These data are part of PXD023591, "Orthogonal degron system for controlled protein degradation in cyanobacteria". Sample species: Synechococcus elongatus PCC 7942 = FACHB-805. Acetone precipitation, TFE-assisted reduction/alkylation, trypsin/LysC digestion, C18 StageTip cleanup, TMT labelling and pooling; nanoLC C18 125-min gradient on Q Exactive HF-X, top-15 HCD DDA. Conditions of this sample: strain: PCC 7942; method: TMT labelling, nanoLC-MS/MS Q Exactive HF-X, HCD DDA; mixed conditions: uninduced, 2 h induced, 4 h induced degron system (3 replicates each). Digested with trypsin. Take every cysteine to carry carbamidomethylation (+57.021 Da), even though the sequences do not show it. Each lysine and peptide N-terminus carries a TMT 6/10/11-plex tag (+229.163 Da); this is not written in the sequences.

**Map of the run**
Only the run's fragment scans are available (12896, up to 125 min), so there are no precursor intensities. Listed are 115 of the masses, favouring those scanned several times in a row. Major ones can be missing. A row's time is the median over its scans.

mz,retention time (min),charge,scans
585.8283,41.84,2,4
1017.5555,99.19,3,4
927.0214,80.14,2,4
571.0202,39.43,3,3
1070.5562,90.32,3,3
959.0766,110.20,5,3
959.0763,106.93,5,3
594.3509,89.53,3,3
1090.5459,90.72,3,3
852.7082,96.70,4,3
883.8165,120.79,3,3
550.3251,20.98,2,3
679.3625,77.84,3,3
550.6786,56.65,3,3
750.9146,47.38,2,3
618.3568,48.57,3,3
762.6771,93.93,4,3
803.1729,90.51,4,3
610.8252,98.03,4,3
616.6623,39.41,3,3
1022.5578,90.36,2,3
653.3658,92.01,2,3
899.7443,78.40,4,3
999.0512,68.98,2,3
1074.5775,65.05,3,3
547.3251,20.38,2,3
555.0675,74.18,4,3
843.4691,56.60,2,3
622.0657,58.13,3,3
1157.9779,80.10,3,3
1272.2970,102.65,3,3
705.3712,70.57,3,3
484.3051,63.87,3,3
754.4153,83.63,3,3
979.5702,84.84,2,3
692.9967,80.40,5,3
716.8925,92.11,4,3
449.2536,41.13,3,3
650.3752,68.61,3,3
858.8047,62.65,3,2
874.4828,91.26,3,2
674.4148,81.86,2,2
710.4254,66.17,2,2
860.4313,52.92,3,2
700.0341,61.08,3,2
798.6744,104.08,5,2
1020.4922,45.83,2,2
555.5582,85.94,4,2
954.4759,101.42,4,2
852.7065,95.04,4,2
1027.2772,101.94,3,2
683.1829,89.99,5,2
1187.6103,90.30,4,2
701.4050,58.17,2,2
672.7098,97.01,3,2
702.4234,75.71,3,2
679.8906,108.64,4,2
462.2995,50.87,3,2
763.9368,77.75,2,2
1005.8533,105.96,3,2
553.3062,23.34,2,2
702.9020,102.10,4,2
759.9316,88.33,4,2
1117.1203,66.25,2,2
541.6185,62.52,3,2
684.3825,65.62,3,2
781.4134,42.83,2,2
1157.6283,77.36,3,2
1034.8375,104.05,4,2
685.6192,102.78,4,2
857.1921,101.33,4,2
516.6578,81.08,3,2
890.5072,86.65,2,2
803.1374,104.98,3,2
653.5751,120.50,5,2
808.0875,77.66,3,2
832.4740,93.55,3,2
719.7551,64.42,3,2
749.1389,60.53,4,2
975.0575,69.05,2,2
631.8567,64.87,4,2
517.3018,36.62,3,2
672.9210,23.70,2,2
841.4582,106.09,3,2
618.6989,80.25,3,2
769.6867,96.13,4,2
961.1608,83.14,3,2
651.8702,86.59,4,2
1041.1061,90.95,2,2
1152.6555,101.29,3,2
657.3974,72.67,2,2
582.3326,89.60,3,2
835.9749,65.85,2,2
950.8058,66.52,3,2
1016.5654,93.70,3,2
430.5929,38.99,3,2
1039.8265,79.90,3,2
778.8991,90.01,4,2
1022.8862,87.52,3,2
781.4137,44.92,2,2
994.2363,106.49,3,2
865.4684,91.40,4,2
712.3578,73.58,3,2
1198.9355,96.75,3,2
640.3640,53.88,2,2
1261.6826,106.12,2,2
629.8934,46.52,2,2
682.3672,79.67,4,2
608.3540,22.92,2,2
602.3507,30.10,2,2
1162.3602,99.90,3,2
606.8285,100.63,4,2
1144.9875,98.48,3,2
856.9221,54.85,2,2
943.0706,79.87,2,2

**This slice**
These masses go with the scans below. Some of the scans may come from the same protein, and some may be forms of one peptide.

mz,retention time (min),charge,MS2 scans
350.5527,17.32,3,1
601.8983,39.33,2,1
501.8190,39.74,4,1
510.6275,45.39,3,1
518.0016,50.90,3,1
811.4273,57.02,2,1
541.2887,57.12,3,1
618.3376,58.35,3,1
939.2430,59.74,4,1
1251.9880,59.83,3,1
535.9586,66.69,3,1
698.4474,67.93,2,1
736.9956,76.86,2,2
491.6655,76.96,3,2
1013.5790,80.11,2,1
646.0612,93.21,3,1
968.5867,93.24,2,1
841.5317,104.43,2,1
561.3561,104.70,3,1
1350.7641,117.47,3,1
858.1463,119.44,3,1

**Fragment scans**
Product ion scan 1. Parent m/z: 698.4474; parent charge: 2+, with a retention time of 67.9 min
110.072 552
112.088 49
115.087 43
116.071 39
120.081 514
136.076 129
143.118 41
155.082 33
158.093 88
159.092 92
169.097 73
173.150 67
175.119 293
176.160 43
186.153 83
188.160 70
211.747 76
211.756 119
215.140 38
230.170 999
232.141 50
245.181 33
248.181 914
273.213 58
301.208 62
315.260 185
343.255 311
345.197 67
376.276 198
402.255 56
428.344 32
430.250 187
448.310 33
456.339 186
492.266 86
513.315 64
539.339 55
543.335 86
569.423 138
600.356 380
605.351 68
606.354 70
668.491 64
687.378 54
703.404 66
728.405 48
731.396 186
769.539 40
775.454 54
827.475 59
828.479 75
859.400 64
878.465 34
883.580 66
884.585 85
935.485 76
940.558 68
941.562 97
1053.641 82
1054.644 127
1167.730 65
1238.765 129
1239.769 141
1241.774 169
Matched peaks:
- 175.12: y1
- 232.14: y2
- 513.32: y5
- 728.41: y7
- 827.48: y8
- 940.56: y9
- 1053.64: y10
- 343.26: b1
- 456.34: b2
- 569.42: b3
- 668.49: b4
- 769.54: b5
- 883.58: b6
- 158.09: y1-NH3
- 315.26: a1
- 428.34: a2
- 112.09: imm(R-NH3)
- 230.17: intact tag
Suggested sequence: LLIVTNPAIGR (almost certain)
Protein: 3-dehydroquinate synthase (aroB, Q5N3D4)

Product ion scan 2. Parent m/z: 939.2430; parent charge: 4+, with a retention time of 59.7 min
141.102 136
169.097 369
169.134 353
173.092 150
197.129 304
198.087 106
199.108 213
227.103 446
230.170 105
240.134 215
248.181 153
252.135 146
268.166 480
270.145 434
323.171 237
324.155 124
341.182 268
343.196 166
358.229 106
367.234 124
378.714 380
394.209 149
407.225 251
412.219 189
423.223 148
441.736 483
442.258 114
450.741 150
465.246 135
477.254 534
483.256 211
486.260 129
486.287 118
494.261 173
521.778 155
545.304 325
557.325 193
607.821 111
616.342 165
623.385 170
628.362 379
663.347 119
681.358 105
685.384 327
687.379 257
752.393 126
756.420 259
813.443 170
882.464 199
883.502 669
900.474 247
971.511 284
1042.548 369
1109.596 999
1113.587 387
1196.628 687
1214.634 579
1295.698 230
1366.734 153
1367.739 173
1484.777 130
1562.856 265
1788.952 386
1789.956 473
Matched peaks:
- 545.30: y5
- 616.34: y6
- 687.38: y7
- 883.50: y9
- 442.26: y9^2
- 1109.60: y11
- 1196.63: y12
- 1295.70: y13
- 1366.73: y14
- 1562.86: y16
- 1788.95: y18
- 358.23: b1
- 486.29: b2
- 557.33: b3
- 628.36: b4
- 685.38: b5
- 756.42: b6
- 813.44: b7
- 900.47: b8
- 971.51: b9
- 1042.55: b10
- 1113.59: b11
- 1214.63: b12
- 882.46: b8-H2O
- 141.10: PA-CO internal
- 169.10: PA internal
- 169.13: PV-CO internal
- 173.09: AT internal
- 197.13: PV internal
- 199.11: TP internal
- 227.10: PE internal
- 240.13: PAA internal
- 252.14: ATP-H2O internal
- 268.17: PVA internal
- 270.15: ATP internal
- 324.16: PEP internal
- 341.18: AATP internal
- 367.23: PVAV internal
- 412.22: PAATA internal
- 423.22: PEPV internal
- 483.26: PAATAA internal
- 494.26: PEPVA internal
- 230.17: intact tag
- 1367.74: y14 isotope
- 1789.96: y18 isotope
Suggested sequence: QQAAGAGSAAATPATPAATAAPEPVAVSPEPVAAPTATR (almost certain)
Protein: Dihydrolipoamide acetyltransferase component of pyruvate dehydrogenase complex (Synpcc7942_1068, Q31PC1)

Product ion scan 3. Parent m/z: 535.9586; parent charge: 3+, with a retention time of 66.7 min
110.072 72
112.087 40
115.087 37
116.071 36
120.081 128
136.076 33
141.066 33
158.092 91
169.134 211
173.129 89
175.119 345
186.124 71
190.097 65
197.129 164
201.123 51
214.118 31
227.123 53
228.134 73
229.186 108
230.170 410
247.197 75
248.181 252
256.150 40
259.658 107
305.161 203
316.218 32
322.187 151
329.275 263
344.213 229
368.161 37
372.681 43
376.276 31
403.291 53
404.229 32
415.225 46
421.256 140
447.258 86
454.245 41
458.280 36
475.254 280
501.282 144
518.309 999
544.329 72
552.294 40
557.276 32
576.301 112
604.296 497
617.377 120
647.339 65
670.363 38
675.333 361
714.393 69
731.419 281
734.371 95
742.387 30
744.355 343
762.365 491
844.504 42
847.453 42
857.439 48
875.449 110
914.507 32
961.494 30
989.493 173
Matched peaks:
- 175.12: y1
- 322.19: y2
- 421.26: y3
- 518.31: y4
- 259.66: y4^2
- 617.38: y5
- 731.42: y6
- 844.50: y7
- 344.21: b1
- 475.25: b2
- 604.30: b3
- 675.33: b4
- 762.37: b5
- 875.45: b6
- 989.49: b7
- 158.09: y1-NH3
- 305.16: y2-NH3
- 404.23: y3-NH3
- 501.28: y4-NH3
- 714.39: y6-NH3
- 914.51: y8-NH3
- 744.36: b5-H2O
- 857.44: b6-H2O
- 316.22: a1
- 447.26: a2
- 576.30: a3
- 647.34: a4
- 734.37: a5
- 847.45: a6
- 961.49: a7
- 169.13: VP-CO internal
- 173.13: SL-CO internal
- 186.12: NV-CO internal
- 197.13: VP internal
- 201.12: SL internal
- 214.12: NV internal
- 228.13: LN internal
- 112.09: imm(R-NH3)
- 120.08: imm(F)
- 230.17: intact tag
Suggested sequence: NMEASLNVPVFR (almost certain)
Protein: Dihydrolipoamide acetyltransferase component of pyruvate dehydrogenase complex (Synpcc7942_1068, Q31PC1)

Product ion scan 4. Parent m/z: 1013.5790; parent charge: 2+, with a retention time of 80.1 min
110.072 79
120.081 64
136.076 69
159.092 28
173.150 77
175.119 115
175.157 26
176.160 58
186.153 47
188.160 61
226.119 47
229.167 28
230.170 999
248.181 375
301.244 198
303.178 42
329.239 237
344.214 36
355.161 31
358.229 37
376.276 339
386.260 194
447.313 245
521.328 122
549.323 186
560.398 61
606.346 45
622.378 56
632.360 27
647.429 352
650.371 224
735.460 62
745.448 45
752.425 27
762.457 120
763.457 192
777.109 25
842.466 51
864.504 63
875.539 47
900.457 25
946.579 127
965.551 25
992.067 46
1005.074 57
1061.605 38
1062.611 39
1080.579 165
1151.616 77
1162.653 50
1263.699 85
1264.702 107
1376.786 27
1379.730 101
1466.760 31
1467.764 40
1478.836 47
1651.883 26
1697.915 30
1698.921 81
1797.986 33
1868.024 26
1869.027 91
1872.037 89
Matched peaks:
- 376.28: y1
- 447.31: y2
- 560.40: y3
- 647.43: y4
- 762.46: y5
- 875.54: y6
- 946.58: y7
- 1061.61: y8
- 1162.65: y9
- 1263.70: y10
- 632.36: y10^2
- 1376.79: y11
- 1697.92: y14
- 329.24: b1
- 386.26: b2
- 549.32: b3
- 650.37: b4
- 763.46: b5
- 864.50: b6
- 965.55: b7
- 1080.58: b8
- 1151.62: b9
- 1264.70: b10
- 1379.73: b11
- 1466.76: b12
- 745.45: b5-H2O
- 301.24: a1
- 521.33: a3
- 622.38: a4
- 735.46: a5
- 1005.07: prec-NH3^2
- 136.08: imm(Y)
- 230.17: intact tag
- 1062.61: y8 isotope
- 1467.76: b12 isotope
Suggested sequence: VGYTITTDAIDSLAK (almost certain)
Protein: Dihydrolipoamide acetyltransferase component of pyruvate dehydrogenase complex (Synpcc7942_1068, Q31PC1)

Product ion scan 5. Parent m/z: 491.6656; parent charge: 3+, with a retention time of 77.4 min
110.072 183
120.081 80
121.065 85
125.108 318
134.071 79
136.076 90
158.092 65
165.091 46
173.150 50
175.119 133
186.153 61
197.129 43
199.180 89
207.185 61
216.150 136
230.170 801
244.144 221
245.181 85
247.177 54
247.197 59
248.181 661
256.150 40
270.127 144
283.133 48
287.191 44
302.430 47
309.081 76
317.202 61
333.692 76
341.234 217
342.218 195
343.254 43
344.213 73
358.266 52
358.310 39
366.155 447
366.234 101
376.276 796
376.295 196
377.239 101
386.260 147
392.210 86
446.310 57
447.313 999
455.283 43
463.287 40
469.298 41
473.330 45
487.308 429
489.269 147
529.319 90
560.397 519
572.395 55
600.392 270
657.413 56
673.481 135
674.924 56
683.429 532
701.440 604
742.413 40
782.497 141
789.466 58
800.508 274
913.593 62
Matched peaks:
- 376.28: y1
- 447.31: y2
- 560.40: y3
- 673.48: y4
- 287.19: b1
- 386.26: b2
- 487.31: b3
- 600.39: b4
- 701.44: b5
- 800.51: b6
- 913.59: b7
- 469.30: b3-H2O
- 683.43: b5-H2O
- 782.50: b6-H2O
- 358.27: a2
- 572.40: a4
- 230.17: intact tag
Suggested sequence: GVTITVLLAK (almost certain)
Protein: Dihydrolipoamide acetyltransferase component of pyruvate dehydrogenase complex (Synpcc7942_1068, Q31PC1)

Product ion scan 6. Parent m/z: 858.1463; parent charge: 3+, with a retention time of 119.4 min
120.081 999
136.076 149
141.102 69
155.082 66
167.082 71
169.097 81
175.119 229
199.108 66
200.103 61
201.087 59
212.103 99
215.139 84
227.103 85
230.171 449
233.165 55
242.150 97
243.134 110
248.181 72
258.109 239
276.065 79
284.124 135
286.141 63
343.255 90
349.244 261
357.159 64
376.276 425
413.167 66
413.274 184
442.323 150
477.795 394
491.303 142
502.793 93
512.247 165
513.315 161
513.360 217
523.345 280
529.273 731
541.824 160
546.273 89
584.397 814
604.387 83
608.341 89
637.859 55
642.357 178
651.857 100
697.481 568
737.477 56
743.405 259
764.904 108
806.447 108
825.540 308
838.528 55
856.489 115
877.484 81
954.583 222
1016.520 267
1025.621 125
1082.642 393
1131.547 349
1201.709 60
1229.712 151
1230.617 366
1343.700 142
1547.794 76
Matched peaks:
- 175.12: y1
- 529.27: y5
- 642.36: y6
- 743.41: y7
- 856.49: y8
- 1016.52: y9
- 1131.55: y10
- 1230.62: y11
- 1343.70: y12
- 1547.79: y14
- 343.26: b1
- 442.32: b2
- 513.36: b3
- 584.40: b4
- 697.48: b5
- 825.54: b6
- 954.58: b7
- 1025.62: b8
- 1082.64: b9
- 1229.71: b10
- 512.25: y5-NH3
- 1201.71: a10
- 141.10: PA-CO internal
- 169.10: PA internal
- 201.09: EA internal
- 215.14: LT internal
- 242.15: LQ internal
- 258.11: QE internal
- 276.07: DC internal
- 120.08: imm(F)
- 230.17: intact tag
Suggested sequence: LVAALQEAGFIVDCLTLPAGER (highly likely)
Protein: 3-dehydroquinate synthase (aroB, Q5N3D4)

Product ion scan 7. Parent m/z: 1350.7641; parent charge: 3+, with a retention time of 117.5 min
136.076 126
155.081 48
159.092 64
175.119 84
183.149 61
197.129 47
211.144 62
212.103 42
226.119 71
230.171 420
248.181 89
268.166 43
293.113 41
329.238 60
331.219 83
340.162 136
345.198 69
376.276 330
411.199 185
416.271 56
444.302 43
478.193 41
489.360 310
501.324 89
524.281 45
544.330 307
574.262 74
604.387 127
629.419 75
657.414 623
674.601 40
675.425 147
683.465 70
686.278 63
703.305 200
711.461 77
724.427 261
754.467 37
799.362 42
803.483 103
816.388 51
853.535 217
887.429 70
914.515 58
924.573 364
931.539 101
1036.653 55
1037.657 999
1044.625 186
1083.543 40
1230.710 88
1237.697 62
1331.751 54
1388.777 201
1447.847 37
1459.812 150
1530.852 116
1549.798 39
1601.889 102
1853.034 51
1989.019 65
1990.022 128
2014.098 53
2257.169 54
Matched peaks:
- 376.28: y1
- 489.36: y2
- 604.39: y3
- 675.43: y4
- 803.48: y5
- 931.54: y6
- 1044.63: y7
- 1230.71: y8
- 1331.75: y9
- 1388.78: y10
- 1459.81: y11
- 1530.85: y12
- 1601.89: y13
- 2014.10: y18
- 416.27: b2
- 544.33: b3
- 657.41: b4
- 754.47: b5
- 853.54: b6
- 924.57: b7
- 1037.66: b8
- 1447.85: b12
- 1853.03: b15
- 914.52: y6-NH3
- 629.42: a4
- 183.15: IP-CO internal
- 197.13: PV internal
- 211.14: IP internal
- 226.12: PQ internal
- 268.17: PVA internal
- 293.11: YE internal
- 340.16: PQN internal
- 411.20: PQNA internal
- 478.19: NAYE internal
- 574.26: PQNAY internal
- 703.31: PQNAYE internal
- 136.08: imm(Y)
- 159.09: imm(W)
- 230.17: intact tag
Suggested sequence: SVQIPVALPQNAYEIAIANGGLAAAGTWLQQADLK (highly likely)
Protein: 3-dehydroquinate synthase (aroB, Q5N3D4)

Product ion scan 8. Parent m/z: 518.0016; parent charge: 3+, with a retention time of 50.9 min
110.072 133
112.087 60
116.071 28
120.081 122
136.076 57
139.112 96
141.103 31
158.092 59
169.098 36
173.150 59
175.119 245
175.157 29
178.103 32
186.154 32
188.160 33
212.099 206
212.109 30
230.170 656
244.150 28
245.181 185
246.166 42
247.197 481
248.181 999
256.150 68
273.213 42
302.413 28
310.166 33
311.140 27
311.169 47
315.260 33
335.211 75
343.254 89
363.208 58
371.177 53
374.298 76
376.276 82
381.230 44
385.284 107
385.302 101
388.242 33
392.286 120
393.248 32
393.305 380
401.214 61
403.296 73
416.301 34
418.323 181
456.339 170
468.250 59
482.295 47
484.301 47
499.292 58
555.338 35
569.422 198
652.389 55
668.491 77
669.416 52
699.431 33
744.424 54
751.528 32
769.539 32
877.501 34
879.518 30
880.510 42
Relative to scan 1, the neutral mass is about 156.10 Da heavier. The peaks in common include that scan's b1, b2, b3, b4, b5 and y1. Shifted by that mass: scan 1's y2 to 388.24 (y3 here), y5 to 669.42 (y6 here).
Matched peaks:
- 175.12: y1
- 388.24: y3
- 669.42: y6
- 335.21: y6^2
- 343.25: b1
- 456.34: b2
- 569.42: b3
- 668.49: b4
- 769.54: b5
- 158.09: y1-NH3
- 484.30: y4-NH3
- 555.34: y5-NH3
- 652.39: y6-NH3
- 751.53: b5-H2O
- 315.26: a1
- 112.09: imm(R-NH3)
- 230.17: intact tag
Suggested sequence: LLIVTNPAIGRR (almost certain)
Protein: 3-dehydroquinate synthase (aroB, Q5N3D4)

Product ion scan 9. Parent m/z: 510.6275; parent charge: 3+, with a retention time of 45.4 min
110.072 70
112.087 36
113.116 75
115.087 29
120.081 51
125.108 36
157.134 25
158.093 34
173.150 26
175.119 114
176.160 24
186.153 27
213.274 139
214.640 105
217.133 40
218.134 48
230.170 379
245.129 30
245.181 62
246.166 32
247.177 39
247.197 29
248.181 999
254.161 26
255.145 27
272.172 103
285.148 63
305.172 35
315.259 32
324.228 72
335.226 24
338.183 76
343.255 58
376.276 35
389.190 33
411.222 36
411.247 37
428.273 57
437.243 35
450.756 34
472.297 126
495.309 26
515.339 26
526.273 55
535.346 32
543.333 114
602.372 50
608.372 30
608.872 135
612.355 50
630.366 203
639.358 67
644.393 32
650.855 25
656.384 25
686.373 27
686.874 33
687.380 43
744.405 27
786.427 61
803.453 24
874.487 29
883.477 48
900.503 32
Matched peaks:
- 175.12: y1
- 272.17: y2
- 428.27: y3
- 214.64: y3^2
- 656.38: y5
- 803.45: y6
- 900.50: y7
- 450.76: y7^2
- 343.26: b1
- 472.30: b2
- 543.33: b3
- 630.37: b4
- 874.49: b6
- 158.09: y1-NH3
- 254.16: y2-H2O
- 255.15: y2-NH3
- 411.25: y3-NH3
- 526.27: y4-NH3
- 639.36: y5-NH3
- 786.43: y6-NH3
- 883.48: y7-NH3
- 612.36: b4-H2O
- 315.26: a1
- 515.34: a3
- 602.37: a4
- 112.09: imm(R-NH3)
- 120.08: imm(F)
- 230.17: intact tag
Suggested sequence: LEASPFLDRPR (almost certain)
Protein: 3-dehydroquinate synthase (aroB, Q5N3D4)

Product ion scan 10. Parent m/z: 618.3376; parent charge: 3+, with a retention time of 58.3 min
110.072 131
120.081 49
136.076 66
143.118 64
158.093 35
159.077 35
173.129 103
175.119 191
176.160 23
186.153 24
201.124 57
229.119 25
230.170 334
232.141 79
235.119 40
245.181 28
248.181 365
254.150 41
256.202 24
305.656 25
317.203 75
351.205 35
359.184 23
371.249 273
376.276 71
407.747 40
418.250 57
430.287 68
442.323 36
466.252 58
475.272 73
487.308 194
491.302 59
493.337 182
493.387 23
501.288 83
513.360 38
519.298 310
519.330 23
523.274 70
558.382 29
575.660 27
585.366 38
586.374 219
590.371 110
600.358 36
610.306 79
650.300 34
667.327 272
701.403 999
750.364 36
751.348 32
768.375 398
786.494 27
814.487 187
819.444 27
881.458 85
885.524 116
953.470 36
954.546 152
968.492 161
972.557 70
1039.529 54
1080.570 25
Matched peaks:
- 175.12: y1
- 232.14: y2
- 466.25: y4
- 523.27: y5
- 610.31: y6
- 305.66: y6^2
- 667.33: y7
- 768.38: y8
- 881.46: y9
- 968.49: y10
- 1039.53: y11
- 317.20: b1
- 430.29: b2
- 487.31: b3
- 586.37: b4
- 701.40: b5
- 814.49: b6
- 885.52: b7
- 972.56: b8
- 158.09: y1-NH3
- 650.30: y7-NH3
- 750.36: y8-H2O
- 751.35: y8-NH3
- 954.55: b8-H2O
- 558.38: a4
- 786.49: a6
- 159.08: AS internal
- 173.13: SL-CO internal
- 201.12: SL internal
- 229.12: DL internal
- 235.12: PH internal
- 110.07: imm(H)
- 230.17: intact tag
Suggested sequence: SLGVDLASLTGSGPHGR (almost certain)
Protein: Dihydrolipoamide acetyltransferase component of pyruvate dehydrogenase complex (Synpcc7942_1068, Q31PC1)

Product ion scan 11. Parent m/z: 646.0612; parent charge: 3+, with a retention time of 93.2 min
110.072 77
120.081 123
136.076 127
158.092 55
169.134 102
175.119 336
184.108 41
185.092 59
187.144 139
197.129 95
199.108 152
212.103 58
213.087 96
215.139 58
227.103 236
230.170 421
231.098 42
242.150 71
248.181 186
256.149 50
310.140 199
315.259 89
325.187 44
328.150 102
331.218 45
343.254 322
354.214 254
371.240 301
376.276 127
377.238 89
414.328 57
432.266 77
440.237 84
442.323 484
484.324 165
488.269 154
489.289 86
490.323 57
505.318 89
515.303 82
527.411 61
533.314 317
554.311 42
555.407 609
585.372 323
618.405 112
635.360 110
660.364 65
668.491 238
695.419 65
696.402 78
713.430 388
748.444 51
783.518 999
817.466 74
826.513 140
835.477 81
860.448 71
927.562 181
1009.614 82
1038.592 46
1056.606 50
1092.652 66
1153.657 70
Matched peaks:
- 175.12: y1
- 371.24: y3
- 484.32: y4
- 585.37: y5
- 713.43: y6
- 826.51: y7
- 927.56: y8
- 1056.61: y9
- 1153.66: y10
- 343.25: b1
- 442.32: b2
- 555.41: b3
- 668.49: b4
- 783.52: b5
- 1009.61: b7
- 158.09: y1-NH3
- 354.21: y3-NH3
- 695.42: y6-H2O
- 696.40: y6-NH3
- 1038.59: y9-H2O
- 1092.65: b8-H2O
- 315.26: a1
- 414.33: a2
- 527.41: a3
- 169.13: PV-CO internal
- 185.09: DP-CO internal
- 187.14: TL-CO internal
- 197.13: PV internal
- 199.11: PE-CO internal
- 213.09: DP internal
- 215.14: TL internal
- 227.10: PE internal
- 231.10: ET internal
- 242.15: LQ internal
- 310.14: PET-H2O internal
- 328.15: PET internal
- 230.17: intact tag
Suggested sequence: LVLIDPETLQTLPVR (almost certain)
Protein: 3-dehydroquinate synthase (aroB, Q5N3D4)

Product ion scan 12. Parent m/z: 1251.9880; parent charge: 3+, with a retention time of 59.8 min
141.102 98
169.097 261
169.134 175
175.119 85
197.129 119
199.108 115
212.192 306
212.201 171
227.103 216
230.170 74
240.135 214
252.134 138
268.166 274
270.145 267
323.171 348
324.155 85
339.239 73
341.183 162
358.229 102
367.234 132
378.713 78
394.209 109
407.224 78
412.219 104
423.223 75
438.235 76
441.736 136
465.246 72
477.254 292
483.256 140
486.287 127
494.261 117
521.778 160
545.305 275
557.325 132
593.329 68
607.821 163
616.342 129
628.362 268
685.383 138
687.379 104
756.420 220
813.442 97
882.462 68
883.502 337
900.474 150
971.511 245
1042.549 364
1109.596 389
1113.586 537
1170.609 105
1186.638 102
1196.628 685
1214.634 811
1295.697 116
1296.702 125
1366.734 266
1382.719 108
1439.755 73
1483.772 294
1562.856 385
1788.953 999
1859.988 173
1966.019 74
The same neutral mass as scan 2, in a different charge state and at about the same time. Recurring here: scan 2's y7, y9, y11, y12, y13, y14, y16 and y18.
Matched peaks:
- 175.12: y1
- 545.31: y5
- 616.34: y6
- 687.38: y7
- 883.50: y9
- 1109.60: y11
- 1196.63: y12
- 1295.70: y13
- 1366.73: y14
- 1562.86: y16
- 1788.95: y18
- 1859.99: y19
- 1186.64: y25^2
- 358.23: b1
- 486.29: b2
- 557.33: b3
- 628.36: b4
- 685.38: b5
- 756.42: b6
- 813.44: b7
- 900.47: b8
- 971.51: b9
- 1042.55: b10
- 1113.59: b11
- 1214.63: b12
- 1382.72: b14
- 1483.77: b15
- 1966.02: b21
- 882.46: b8-H2O
- 141.10: PA-CO internal
- 169.10: PA internal
- 169.13: PV-CO internal
- 197.13: PV internal
- 199.11: TP internal
- 227.10: PE internal
- 240.14: PAA internal
- 252.13: ATP-H2O internal
- 268.17: PVA internal
- 270.15: ATP internal
- 324.16: PEP internal
- 341.18: AATP internal
- 367.23: PVAV internal
- 412.22: PAATA internal
- 423.22: PEPV internal
- 438.24: PATPA internal
- 483.26: PAATAA internal
- 494.26: PEPVA internal
- 593.33: PEPVAV internal
- 230.17: intact tag
- 1296.70: y13 isotope
Suggested sequence: QQAAGAGSAAATPATPAATAAPEPVAVSPEPVAAPTATR (almost certain)
Protein: Dihydrolipoamide acetyltransferase component of pyruvate dehydrogenase complex (Synpcc7942_1068, Q31PC1)

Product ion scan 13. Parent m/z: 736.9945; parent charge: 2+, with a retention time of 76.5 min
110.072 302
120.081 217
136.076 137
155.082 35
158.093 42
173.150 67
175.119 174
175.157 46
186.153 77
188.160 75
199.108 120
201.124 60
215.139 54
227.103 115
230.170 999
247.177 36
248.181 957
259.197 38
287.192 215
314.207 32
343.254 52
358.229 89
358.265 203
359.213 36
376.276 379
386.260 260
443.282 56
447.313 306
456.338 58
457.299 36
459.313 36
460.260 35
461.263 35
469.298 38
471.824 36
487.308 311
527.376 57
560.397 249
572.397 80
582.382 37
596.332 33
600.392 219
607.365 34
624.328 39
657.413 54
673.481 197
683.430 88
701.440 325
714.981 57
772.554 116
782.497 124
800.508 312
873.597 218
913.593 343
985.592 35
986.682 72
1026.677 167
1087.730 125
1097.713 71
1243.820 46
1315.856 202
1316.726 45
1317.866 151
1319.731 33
Same neutral mass as scan 5, in a different charge state. Shared peaks include that scan's b4, b5, b6, b7, y1, y2, y3 and y4.
Matched peaks:
- 376.28: y1
- 447.31: y2
- 560.40: y3
- 673.48: y4
- 772.55: y5
- 873.60: y6
- 986.68: y7
- 1087.73: y8
- 287.19: b1
- 386.26: b2
- 487.31: b3
- 600.39: b4
- 701.44: b5
- 800.51: b6
- 913.59: b7
- 1026.68: b8
- 1097.71: b9
- 469.30: b3-H2O
- 582.38: b4-H2O
- 683.43: b5-H2O
- 782.50: b6-H2O
- 259.20: a1
- 358.27: a2
- 459.31: a3
- 572.40: a4
- 201.12: VT internal
- 215.14: TI internal
- 314.21: VTI internal
- 230.17: intact tag
Suggested sequence: GVTITVLLAK (almost certain)
Protein: Dihydrolipoamide acetyltransferase component of pyruvate dehydrogenase complex (Synpcc7942_1068, Q31PC1)

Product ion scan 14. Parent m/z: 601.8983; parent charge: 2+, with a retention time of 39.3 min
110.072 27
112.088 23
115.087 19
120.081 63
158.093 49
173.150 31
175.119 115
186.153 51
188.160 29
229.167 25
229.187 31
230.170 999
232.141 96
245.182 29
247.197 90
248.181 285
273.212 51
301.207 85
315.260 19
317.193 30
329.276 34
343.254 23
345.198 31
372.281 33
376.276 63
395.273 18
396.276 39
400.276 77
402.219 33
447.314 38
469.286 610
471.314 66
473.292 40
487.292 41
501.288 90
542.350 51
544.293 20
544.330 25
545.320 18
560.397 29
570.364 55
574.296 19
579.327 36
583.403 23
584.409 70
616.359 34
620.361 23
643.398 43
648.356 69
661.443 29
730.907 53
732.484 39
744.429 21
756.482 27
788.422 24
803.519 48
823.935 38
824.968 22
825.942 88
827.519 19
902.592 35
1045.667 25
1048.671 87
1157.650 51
Matched peaks:
- 376.28: y1
- 447.31: y2
- 560.40: y3
- 661.44: y4
- 732.48: y5
- 803.52: y6
- 902.59: y7
- 301.21: b1
- 400.28: b2
- 471.31: b3
- 542.35: b4
- 643.40: b5
- 756.48: b6
- 827.52: b7
- 273.21: a1
- 372.28: a2
- 230.17: intact tag
Suggested sequence: AVAATLAK (almost certain)
Protein: Dihydrolipoamide acetyltransferase component of pyruvate dehydrogenase complex (Synpcc7942_1068, Q31PC1)

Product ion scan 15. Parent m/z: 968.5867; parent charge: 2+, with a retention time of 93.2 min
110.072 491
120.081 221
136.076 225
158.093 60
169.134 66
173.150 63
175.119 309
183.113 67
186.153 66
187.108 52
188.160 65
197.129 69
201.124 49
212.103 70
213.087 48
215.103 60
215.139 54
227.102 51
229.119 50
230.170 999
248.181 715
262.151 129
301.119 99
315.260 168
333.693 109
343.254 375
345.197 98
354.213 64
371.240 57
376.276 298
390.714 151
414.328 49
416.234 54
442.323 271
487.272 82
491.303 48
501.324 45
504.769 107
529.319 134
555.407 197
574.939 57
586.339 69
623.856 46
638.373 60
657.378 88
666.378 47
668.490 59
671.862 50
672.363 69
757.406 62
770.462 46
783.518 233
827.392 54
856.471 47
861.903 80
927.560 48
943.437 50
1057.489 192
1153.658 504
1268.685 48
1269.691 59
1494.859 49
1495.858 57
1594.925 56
The same neutral mass as scan 11, in a different charge state and at about the same time. Shared peaks include scan 11's b2, b3, b4, b5, y1, y3, y8 and y10.
Matched peaks:
- 175.12: y1
- 371.24: y3
- 927.56: y8
- 1153.66: y10
- 1268.69: y11
- 1494.86: y13
- 343.25: b1
- 442.32: b2
- 555.41: b3
- 668.49: b4
- 783.52: b5
- 158.09: y1-NH3
- 354.21: y3-NH3
- 315.26: a1
- 414.33: a2
- 230.17: intact tag
- 1269.69: y11 isotope
- 1495.86: y13 isotope
Suggested sequence: LVLIDPETLQTLPVR (almost certain)
Protein: 3-dehydroquinate synthase (aroB, Q5N3D4)

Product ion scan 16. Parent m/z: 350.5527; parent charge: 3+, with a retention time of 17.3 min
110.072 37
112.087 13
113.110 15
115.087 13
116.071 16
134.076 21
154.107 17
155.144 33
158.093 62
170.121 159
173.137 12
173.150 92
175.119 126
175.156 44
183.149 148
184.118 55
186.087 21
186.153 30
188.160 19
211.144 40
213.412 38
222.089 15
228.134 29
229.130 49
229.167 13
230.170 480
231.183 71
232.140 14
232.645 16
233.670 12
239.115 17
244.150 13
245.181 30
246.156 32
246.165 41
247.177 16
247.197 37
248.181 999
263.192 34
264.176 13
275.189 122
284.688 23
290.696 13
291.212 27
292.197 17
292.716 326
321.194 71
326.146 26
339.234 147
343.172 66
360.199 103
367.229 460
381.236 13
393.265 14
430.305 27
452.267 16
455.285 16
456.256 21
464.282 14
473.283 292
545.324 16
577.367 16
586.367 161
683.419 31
Matched peaks:
- 175.12: y1
- 246.16: y2
- 360.20: y3
- 473.28: y4
- 586.37: y5
- 683.42: y6
- 367.23: b1
- 184.12: b1^2
- 464.28: b2
- 232.65: b2^2
- 577.37: b3
- 158.09: y1-NH3
- 229.13: y2-NH3
- 343.17: y3-NH3
- 456.26: y4-NH3
- 339.23: a1
- 110.07: imm(H)
- 112.09: imm(R-NH3)
- 230.17: intact tag
Suggested sequence: HPLLNAR (almost certain)
Protein: Dihydrolipoamide acetyltransferase component of pyruvate dehydrogenase complex (Synpcc7942_1068, Q31PC1)

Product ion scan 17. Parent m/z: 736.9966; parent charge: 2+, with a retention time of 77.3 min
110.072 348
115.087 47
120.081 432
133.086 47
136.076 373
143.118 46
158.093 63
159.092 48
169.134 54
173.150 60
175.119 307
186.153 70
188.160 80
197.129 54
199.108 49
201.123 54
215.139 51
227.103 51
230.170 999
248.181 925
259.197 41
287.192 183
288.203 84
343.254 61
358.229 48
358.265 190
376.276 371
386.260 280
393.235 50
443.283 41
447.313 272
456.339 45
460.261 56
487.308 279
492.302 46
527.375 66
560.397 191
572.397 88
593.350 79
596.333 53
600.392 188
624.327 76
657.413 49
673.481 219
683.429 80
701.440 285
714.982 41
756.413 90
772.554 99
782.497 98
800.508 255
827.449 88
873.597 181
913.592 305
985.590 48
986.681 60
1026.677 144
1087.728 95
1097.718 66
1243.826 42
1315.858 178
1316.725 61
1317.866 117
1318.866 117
Same neutral mass as scan 5, at another charge and at about the same time. Shared peaks include that scan's b4, b5, b6, b7, y1, y2, y3 and y4.
Matched peaks:
- 376.28: y1
- 447.31: y2
- 560.40: y3
- 673.48: y4
- 772.55: y5
- 873.60: y6
- 986.68: y7
- 1087.73: y8
- 287.19: b1
- 386.26: b2
- 487.31: b3
- 600.39: b4
- 701.44: b5
- 800.51: b6
- 913.59: b7
- 1026.68: b8
- 1097.72: b9
- 683.43: b5-H2O
- 782.50: b6-H2O
- 259.20: a1
- 358.27: a2
- 572.40: a4
- 197.13: TI-H2O internal
- 201.12: VT internal
- 215.14: TI internal
- 230.17: intact tag
Suggested sequence: GVTITVLLAK (almost certain)
Protein: Dihydrolipoamide acetyltransferase component of pyruvate dehydrogenase complex (Synpcc7942_1068, Q31PC1)

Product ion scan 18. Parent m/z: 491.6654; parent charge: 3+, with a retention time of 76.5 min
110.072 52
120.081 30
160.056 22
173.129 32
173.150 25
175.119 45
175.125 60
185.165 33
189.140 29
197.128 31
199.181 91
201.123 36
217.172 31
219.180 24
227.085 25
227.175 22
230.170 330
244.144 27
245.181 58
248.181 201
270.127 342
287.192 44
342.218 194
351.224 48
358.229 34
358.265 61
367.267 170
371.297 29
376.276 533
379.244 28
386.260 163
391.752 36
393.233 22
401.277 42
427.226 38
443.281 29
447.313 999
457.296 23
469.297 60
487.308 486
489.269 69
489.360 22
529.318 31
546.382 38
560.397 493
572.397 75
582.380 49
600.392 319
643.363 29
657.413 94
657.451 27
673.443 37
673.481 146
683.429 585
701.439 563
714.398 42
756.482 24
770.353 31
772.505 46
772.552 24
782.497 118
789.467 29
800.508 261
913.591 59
Same neutral mass as scan 13, at another charge and at about the same time. Recurring here: that scan's b5, b6, b7, y1, y2, y3, y4 and y5.
Matched peaks:
- 376.28: y1
- 447.31: y2
- 560.40: y3
- 673.48: y4
- 772.55: y5
- 287.19: b1
- 386.26: b2
- 487.31: b3
- 600.39: b4
- 701.44: b5
- 800.51: b6
- 913.59: b7
- 469.30: b3-H2O
- 582.38: b4-H2O
- 683.43: b5-H2O
- 782.50: b6-H2O
- 358.27: a2
- 572.40: a4
- 673.44: a5
- 173.13: VT-CO internal
- 199.18: LL-CO internal
- 201.12: VT internal
- 227.18: LL internal
- 230.17: intact tag
Suggested sequence: GVTITVLLAK (almost certain)
Protein: Dihydrolipoamide acetyltransferase component of pyruvate dehydrogenase complex (Synpcc7942_1068, Q31PC1)

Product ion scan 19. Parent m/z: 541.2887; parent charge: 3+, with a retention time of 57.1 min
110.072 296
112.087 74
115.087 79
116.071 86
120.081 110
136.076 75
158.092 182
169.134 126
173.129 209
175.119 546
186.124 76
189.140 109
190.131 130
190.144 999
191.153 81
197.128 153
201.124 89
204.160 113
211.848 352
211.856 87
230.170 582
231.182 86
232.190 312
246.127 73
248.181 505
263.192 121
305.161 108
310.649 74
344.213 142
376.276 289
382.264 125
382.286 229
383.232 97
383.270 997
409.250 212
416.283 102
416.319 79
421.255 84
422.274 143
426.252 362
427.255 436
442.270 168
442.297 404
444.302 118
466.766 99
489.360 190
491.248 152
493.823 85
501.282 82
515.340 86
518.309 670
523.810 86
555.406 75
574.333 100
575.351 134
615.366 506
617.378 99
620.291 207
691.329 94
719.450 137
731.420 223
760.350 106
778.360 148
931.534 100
Compared with scan 3, the neutral mass is about 15.99 Da heavier. Shared peaks include that scan's b1, y1, y3, y4, y5 and y6. Moved by the same mass: scan 3's b2 to 491.25, b3 to 620.29, b4 to 691.33, b5 to 778.36.
Matched peaks:
- 175.12: y1
- 421.26: y3
- 518.31: y4
- 617.38: y5
- 731.42: y6
- 931.53: y8
- 344.21: b1
- 491.25: b2
- 620.29: b3
- 691.33: b4
- 778.36: b5
- 158.09: y1-NH3
- 305.16: y2-NH3
- 501.28: y4-NH3
- 760.35: b5-H2O
- 112.09: imm(R-NH3)
- 120.08: imm(F)
- 230.17: intact tag
Suggested sequence: NM(ox)EASLNVPVFR (almost certain)
Protein: Dihydrolipoamide acetyltransferase component of pyruvate dehydrogenase complex (Synpcc7942_1068, Q31PC1)

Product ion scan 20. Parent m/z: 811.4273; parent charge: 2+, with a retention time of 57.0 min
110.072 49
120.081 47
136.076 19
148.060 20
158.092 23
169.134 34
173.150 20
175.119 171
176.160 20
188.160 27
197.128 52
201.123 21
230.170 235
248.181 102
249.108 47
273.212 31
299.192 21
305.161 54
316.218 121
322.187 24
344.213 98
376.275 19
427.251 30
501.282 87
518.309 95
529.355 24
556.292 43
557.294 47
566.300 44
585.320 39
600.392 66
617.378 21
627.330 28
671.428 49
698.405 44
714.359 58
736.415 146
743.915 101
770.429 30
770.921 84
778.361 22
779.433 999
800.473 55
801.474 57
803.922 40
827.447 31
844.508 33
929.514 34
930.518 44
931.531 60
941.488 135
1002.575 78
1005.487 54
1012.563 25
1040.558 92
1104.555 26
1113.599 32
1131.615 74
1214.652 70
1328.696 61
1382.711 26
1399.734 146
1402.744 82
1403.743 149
The same neutral mass as scan 19, at another charge and at about the same time. Shared peaks include scan 19's b1, b5, y1, y4, y5 and y8.
Matched peaks:
- 175.12: y1
- 322.19: y2
- 518.31: y4
- 617.38: y5
- 844.51: y7
- 931.53: y8
- 1002.58: y9
- 1131.62: y10
- 344.21: b1
- 778.36: b5
- 1005.49: b7
- 1104.56: b8
- 158.09: y1-NH3
- 305.16: y2-NH3
- 501.28: y4-NH3
- 1113.60: y10-H2O
- 1214.65: y11-CH4SO
- 427.25: b2-CH4SO
- 556.29: b3-CH4SO
- 627.33: b4-CH4SO
- 714.36: b5-CH4SO
- 827.45: b6-CH4SO
- 941.49: b7-CH4SO
- 1040.56: b8-CH4SO
- 316.22: a1
- 779.43: prec-CH4SO^2
- 120.08: imm(F)
- 230.17: intact tag
Suggested sequence: NM(ox)EASLNVPVFR (almost certain)
Protein: Dihydrolipoamide acetyltransferase component of pyruvate dehydrogenase complex (Synpcc7942_1068, Q31PC1)
Looks chimeric with: VSIAAEENSAAVTE (2+, m/z 810.42): y1 148.06, y2 249.11, b3 529.36, b4 600.39, b5 671.43, b6 800.47, b7 929.51

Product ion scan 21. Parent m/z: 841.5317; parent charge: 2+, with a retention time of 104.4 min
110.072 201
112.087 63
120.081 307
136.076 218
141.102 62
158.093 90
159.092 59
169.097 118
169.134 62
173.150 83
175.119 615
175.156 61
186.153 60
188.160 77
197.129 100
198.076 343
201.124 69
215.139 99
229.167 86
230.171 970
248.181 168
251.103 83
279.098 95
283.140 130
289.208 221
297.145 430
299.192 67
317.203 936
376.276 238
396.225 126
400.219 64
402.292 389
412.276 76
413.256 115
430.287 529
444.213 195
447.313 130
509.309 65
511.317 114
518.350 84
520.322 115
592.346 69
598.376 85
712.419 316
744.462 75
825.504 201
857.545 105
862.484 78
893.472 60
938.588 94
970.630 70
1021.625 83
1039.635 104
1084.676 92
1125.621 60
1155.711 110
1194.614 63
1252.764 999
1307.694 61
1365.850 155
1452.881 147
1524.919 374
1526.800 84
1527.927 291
Matched peaks:
- 175.12: y1
- 744.46: y6
- 857.55: y7
- 970.63: y8
- 1084.68: y9
- 1155.71: y10
- 1252.76: y11
- 1365.85: y12
- 317.20: b1
- 430.29: b2
- 598.38: b4
- 712.42: b5
- 825.50: b6
- 938.59: b7
- 1039.64: b8
- 158.09: y1-NH3
- 400.22: y3-NH3
- 412.28: b2-H2O
- 1021.63: b8-H2O
- 289.21: a1
- 402.29: a2
- 141.10: PA-CO internal
- 169.10: PA internal
- 197.13: LT-H2O internal
- 215.14: LT internal
- 283.14: PAN internal
- 396.23: LPAN internal
- 509.31: PANLL internal
- 112.09: imm(R-NH3)
- 230.17: intact tag
Suggested sequence: SLPANLLTLILER (highly likely)
Protein: 3-dehydroquinate synthase (aroB, Q5N3D4)

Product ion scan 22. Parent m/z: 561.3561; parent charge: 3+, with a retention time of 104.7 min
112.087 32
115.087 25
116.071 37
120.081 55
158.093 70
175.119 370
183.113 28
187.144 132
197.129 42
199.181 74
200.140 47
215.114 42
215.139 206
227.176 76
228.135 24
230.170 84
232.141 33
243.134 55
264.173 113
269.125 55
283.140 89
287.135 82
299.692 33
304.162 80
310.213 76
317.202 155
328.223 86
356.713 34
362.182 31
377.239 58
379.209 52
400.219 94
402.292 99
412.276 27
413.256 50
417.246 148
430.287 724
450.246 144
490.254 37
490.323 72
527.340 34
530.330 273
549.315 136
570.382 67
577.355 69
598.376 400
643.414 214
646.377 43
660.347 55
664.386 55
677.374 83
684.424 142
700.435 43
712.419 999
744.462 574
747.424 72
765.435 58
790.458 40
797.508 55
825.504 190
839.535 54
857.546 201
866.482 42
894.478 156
Same neutral mass as scan 21, at another charge and at about the same time. Recurring here: scan 21's b1, b2, b4, b5, b6, y1, y6 and y7.
Matched peaks:
- 175.12: y1
- 304.16: y2
- 417.25: y3
- 530.33: y4
- 643.41: y5
- 744.46: y6
- 857.55: y7
- 317.20: b1
- 430.29: b2
- 527.34: b3
- 598.38: b4
- 712.42: b5
- 825.50: b6
- 158.09: y1-NH3
- 287.14: y2-NH3
- 400.22: y3-NH3
- 839.54: y7-H2O
- 412.28: b2-H2O
- 402.29: a2
- 570.38: a4
- 684.42: a5
- 797.51: a6
- 187.14: LT-CO internal
- 197.13: LT-H2O internal
- 199.18: LL-CO internal
- 200.14: NL-CO internal
- 215.14: LT internal
- 227.18: LL internal
- 228.14: NL internal
- 243.13: LE internal
- 283.14: PAN internal
- 310.21: LLT-H2O internal
- 328.22: LLT internal
- 112.09: imm(R-NH3)
- 230.17: intact tag
Suggested sequence: SLPANLLTLILER (almost certain)
Protein: 3-dehydroquinate synthase (aroB, Q5N3D4)
Looks chimeric with: FLSSTELQVAFGR (3+, m/z 561.98): y2 232.14, y3 379.21, y4 450.25, b2 490.32, y5 549.32, b3 577.36, b4 664.39, y6 677.37, b5 765.44, y7 790.46, b6 894.48

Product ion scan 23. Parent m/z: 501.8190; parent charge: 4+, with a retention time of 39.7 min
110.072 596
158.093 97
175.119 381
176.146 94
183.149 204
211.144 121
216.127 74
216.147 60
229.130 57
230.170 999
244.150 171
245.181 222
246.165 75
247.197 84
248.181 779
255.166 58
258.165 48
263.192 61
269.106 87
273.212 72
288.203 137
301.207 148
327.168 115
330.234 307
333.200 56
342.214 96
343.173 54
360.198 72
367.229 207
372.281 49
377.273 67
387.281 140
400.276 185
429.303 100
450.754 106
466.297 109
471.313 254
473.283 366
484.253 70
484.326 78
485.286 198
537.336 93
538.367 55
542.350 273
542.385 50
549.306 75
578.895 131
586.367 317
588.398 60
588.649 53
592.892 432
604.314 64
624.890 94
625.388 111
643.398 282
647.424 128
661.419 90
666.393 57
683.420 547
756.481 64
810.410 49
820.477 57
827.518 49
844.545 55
Against scan 14, the neutral mass is about 801.46 Da heavier. The peaks in common include scan 14's b1, b2, b3, b4, b5, b6 and b7.
Matched peaks:
- 175.12: y1
- 360.20: y3
- 473.28: y4
- 586.37: y5
- 683.42: y6
- 342.21: y6^2
- 820.48: y7
- 624.89: y9^2
- 301.21: b1
- 400.28: b2
- 471.31: b3
- 542.35: b4
- 643.40: b5
- 756.48: b6
- 827.52: b7
- 592.89: b8^2
- 661.42: b9^2
- 158.09: y1-NH3
- 229.13: y2-NH3
- 343.17: y3-NH3
- 666.39: y6-NH3
- 625.39: b5-H2O
- 273.21: a1
- 372.28: a2
- 183.15: PL-CO internal
- 211.14: PL internal
- 429.30: AK internal
- 542.39: LAK internal
- 110.07: imm(H)
- 230.17: intact tag
Suggested sequence: AVAATLAKHPLLNAR (almost certain)
Protein: Dihydrolipoamide acetyltransferase component of pyruvate dehydrogenase complex (Synpcc7942_1068, Q31PC1)

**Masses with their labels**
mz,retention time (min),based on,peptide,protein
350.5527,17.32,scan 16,HPLLNAR,Dihydrolipoamide acetyltransferase component of pyruvate dehydrogenase complex (Q31PC1)
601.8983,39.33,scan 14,AVAATLAK,Dihydrolipoamide acetyltransferase component of pyruvate dehydrogenase complex (Q31PC1)
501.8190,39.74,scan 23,AVAATLAKHPLLNAR,Dihydrolipoamide acetyltransferase component of pyruvate dehydrogenase complex (Q31PC1)
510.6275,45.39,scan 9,LEASPFLDRPR,aroB
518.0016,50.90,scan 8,LLIVTNPAIGRR,aroB
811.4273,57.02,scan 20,NM(ox)EASLNVPVFR,Dihydrolipoamide acetyltransferase component of pyruvate dehydrogenase complex (Q31PC1)
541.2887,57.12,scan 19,NM(ox)EASLNVPVFR,Dihydrolipoamide acetyltransferase component of pyruvate dehydrogenase complex (Q31PC1)
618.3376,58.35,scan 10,SLGVDLASLTGSGPHGR,Dihydrolipoamide acetyltransferase component of pyruvate dehydrogenase complex (Q31PC1)
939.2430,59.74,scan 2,QQAAGAGSAAATPATPAATAAPEPVAVSPEPVAAPTATR,Dihydrolipoamide acetyltransferase component of pyruvate dehydrogenase complex (Q31PC1)
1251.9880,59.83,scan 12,QQAAGAGSAAATPATPAATAAPEPVAVSPEPVAAPTATR,Dihydrolipoamide acetyltransferase component of pyruvate dehydrogenase complex (Q31PC1)
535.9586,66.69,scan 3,NMEASLNVPVFR,Dihydrolipoamide acetyltransferase component of pyruvate dehydrogenase complex (Q31PC1)
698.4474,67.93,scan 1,LLIVTNPAIGR,aroB
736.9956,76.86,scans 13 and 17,GVTITVLLAK,Dihydrolipoamide acetyltransferase component of pyruvate dehydrogenase complex (Q31PC1)
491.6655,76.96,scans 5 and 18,GVTITVLLAK,Dihydrolipoamide acetyltransferase component of pyruvate dehydrogenase complex (Q31PC1)
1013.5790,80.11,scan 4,VGYTITTDAIDSLAK,Dihydrolipoamide acetyltransferase component of pyruvate dehydrogenase complex (Q31PC1)
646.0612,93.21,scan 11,LVLIDPETLQTLPVR,aroB
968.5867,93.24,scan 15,LVLIDPETLQTLPVR,aroB
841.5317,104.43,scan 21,SLPANLLTLILER,aroB
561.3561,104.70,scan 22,SLPANLLTLILER,aroB
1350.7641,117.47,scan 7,SVQIPVALPQNAYEIAIANGGLAAAGTWLQQADLK,aroB
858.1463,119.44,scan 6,LVAALQEAGFIVDCLTLPAGER,aroB

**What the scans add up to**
- Scans 1, 6, 7, 8, 9, 11, 15, 21 and 22: 7 peptides of 3-dehydroquinate synthase (aroB, Q5N3D4). These scans cover residues 2-36, 41-52, 57-78, 166-180 and 204-227 of its 368 residues.
- Scans 2, 3, 4, 5, 10, 12, 13, 14, 16, 17, 18, 19, 20 and 23: 8 peptides of Dihydrolipoamide acetyltransferase component of pyruvate dehydrogenase complex (Synpcc7942_1068, Q31PC1). These scans cover residues 88-126, 142-158, 224-250 and 256-280 of its 431 residues.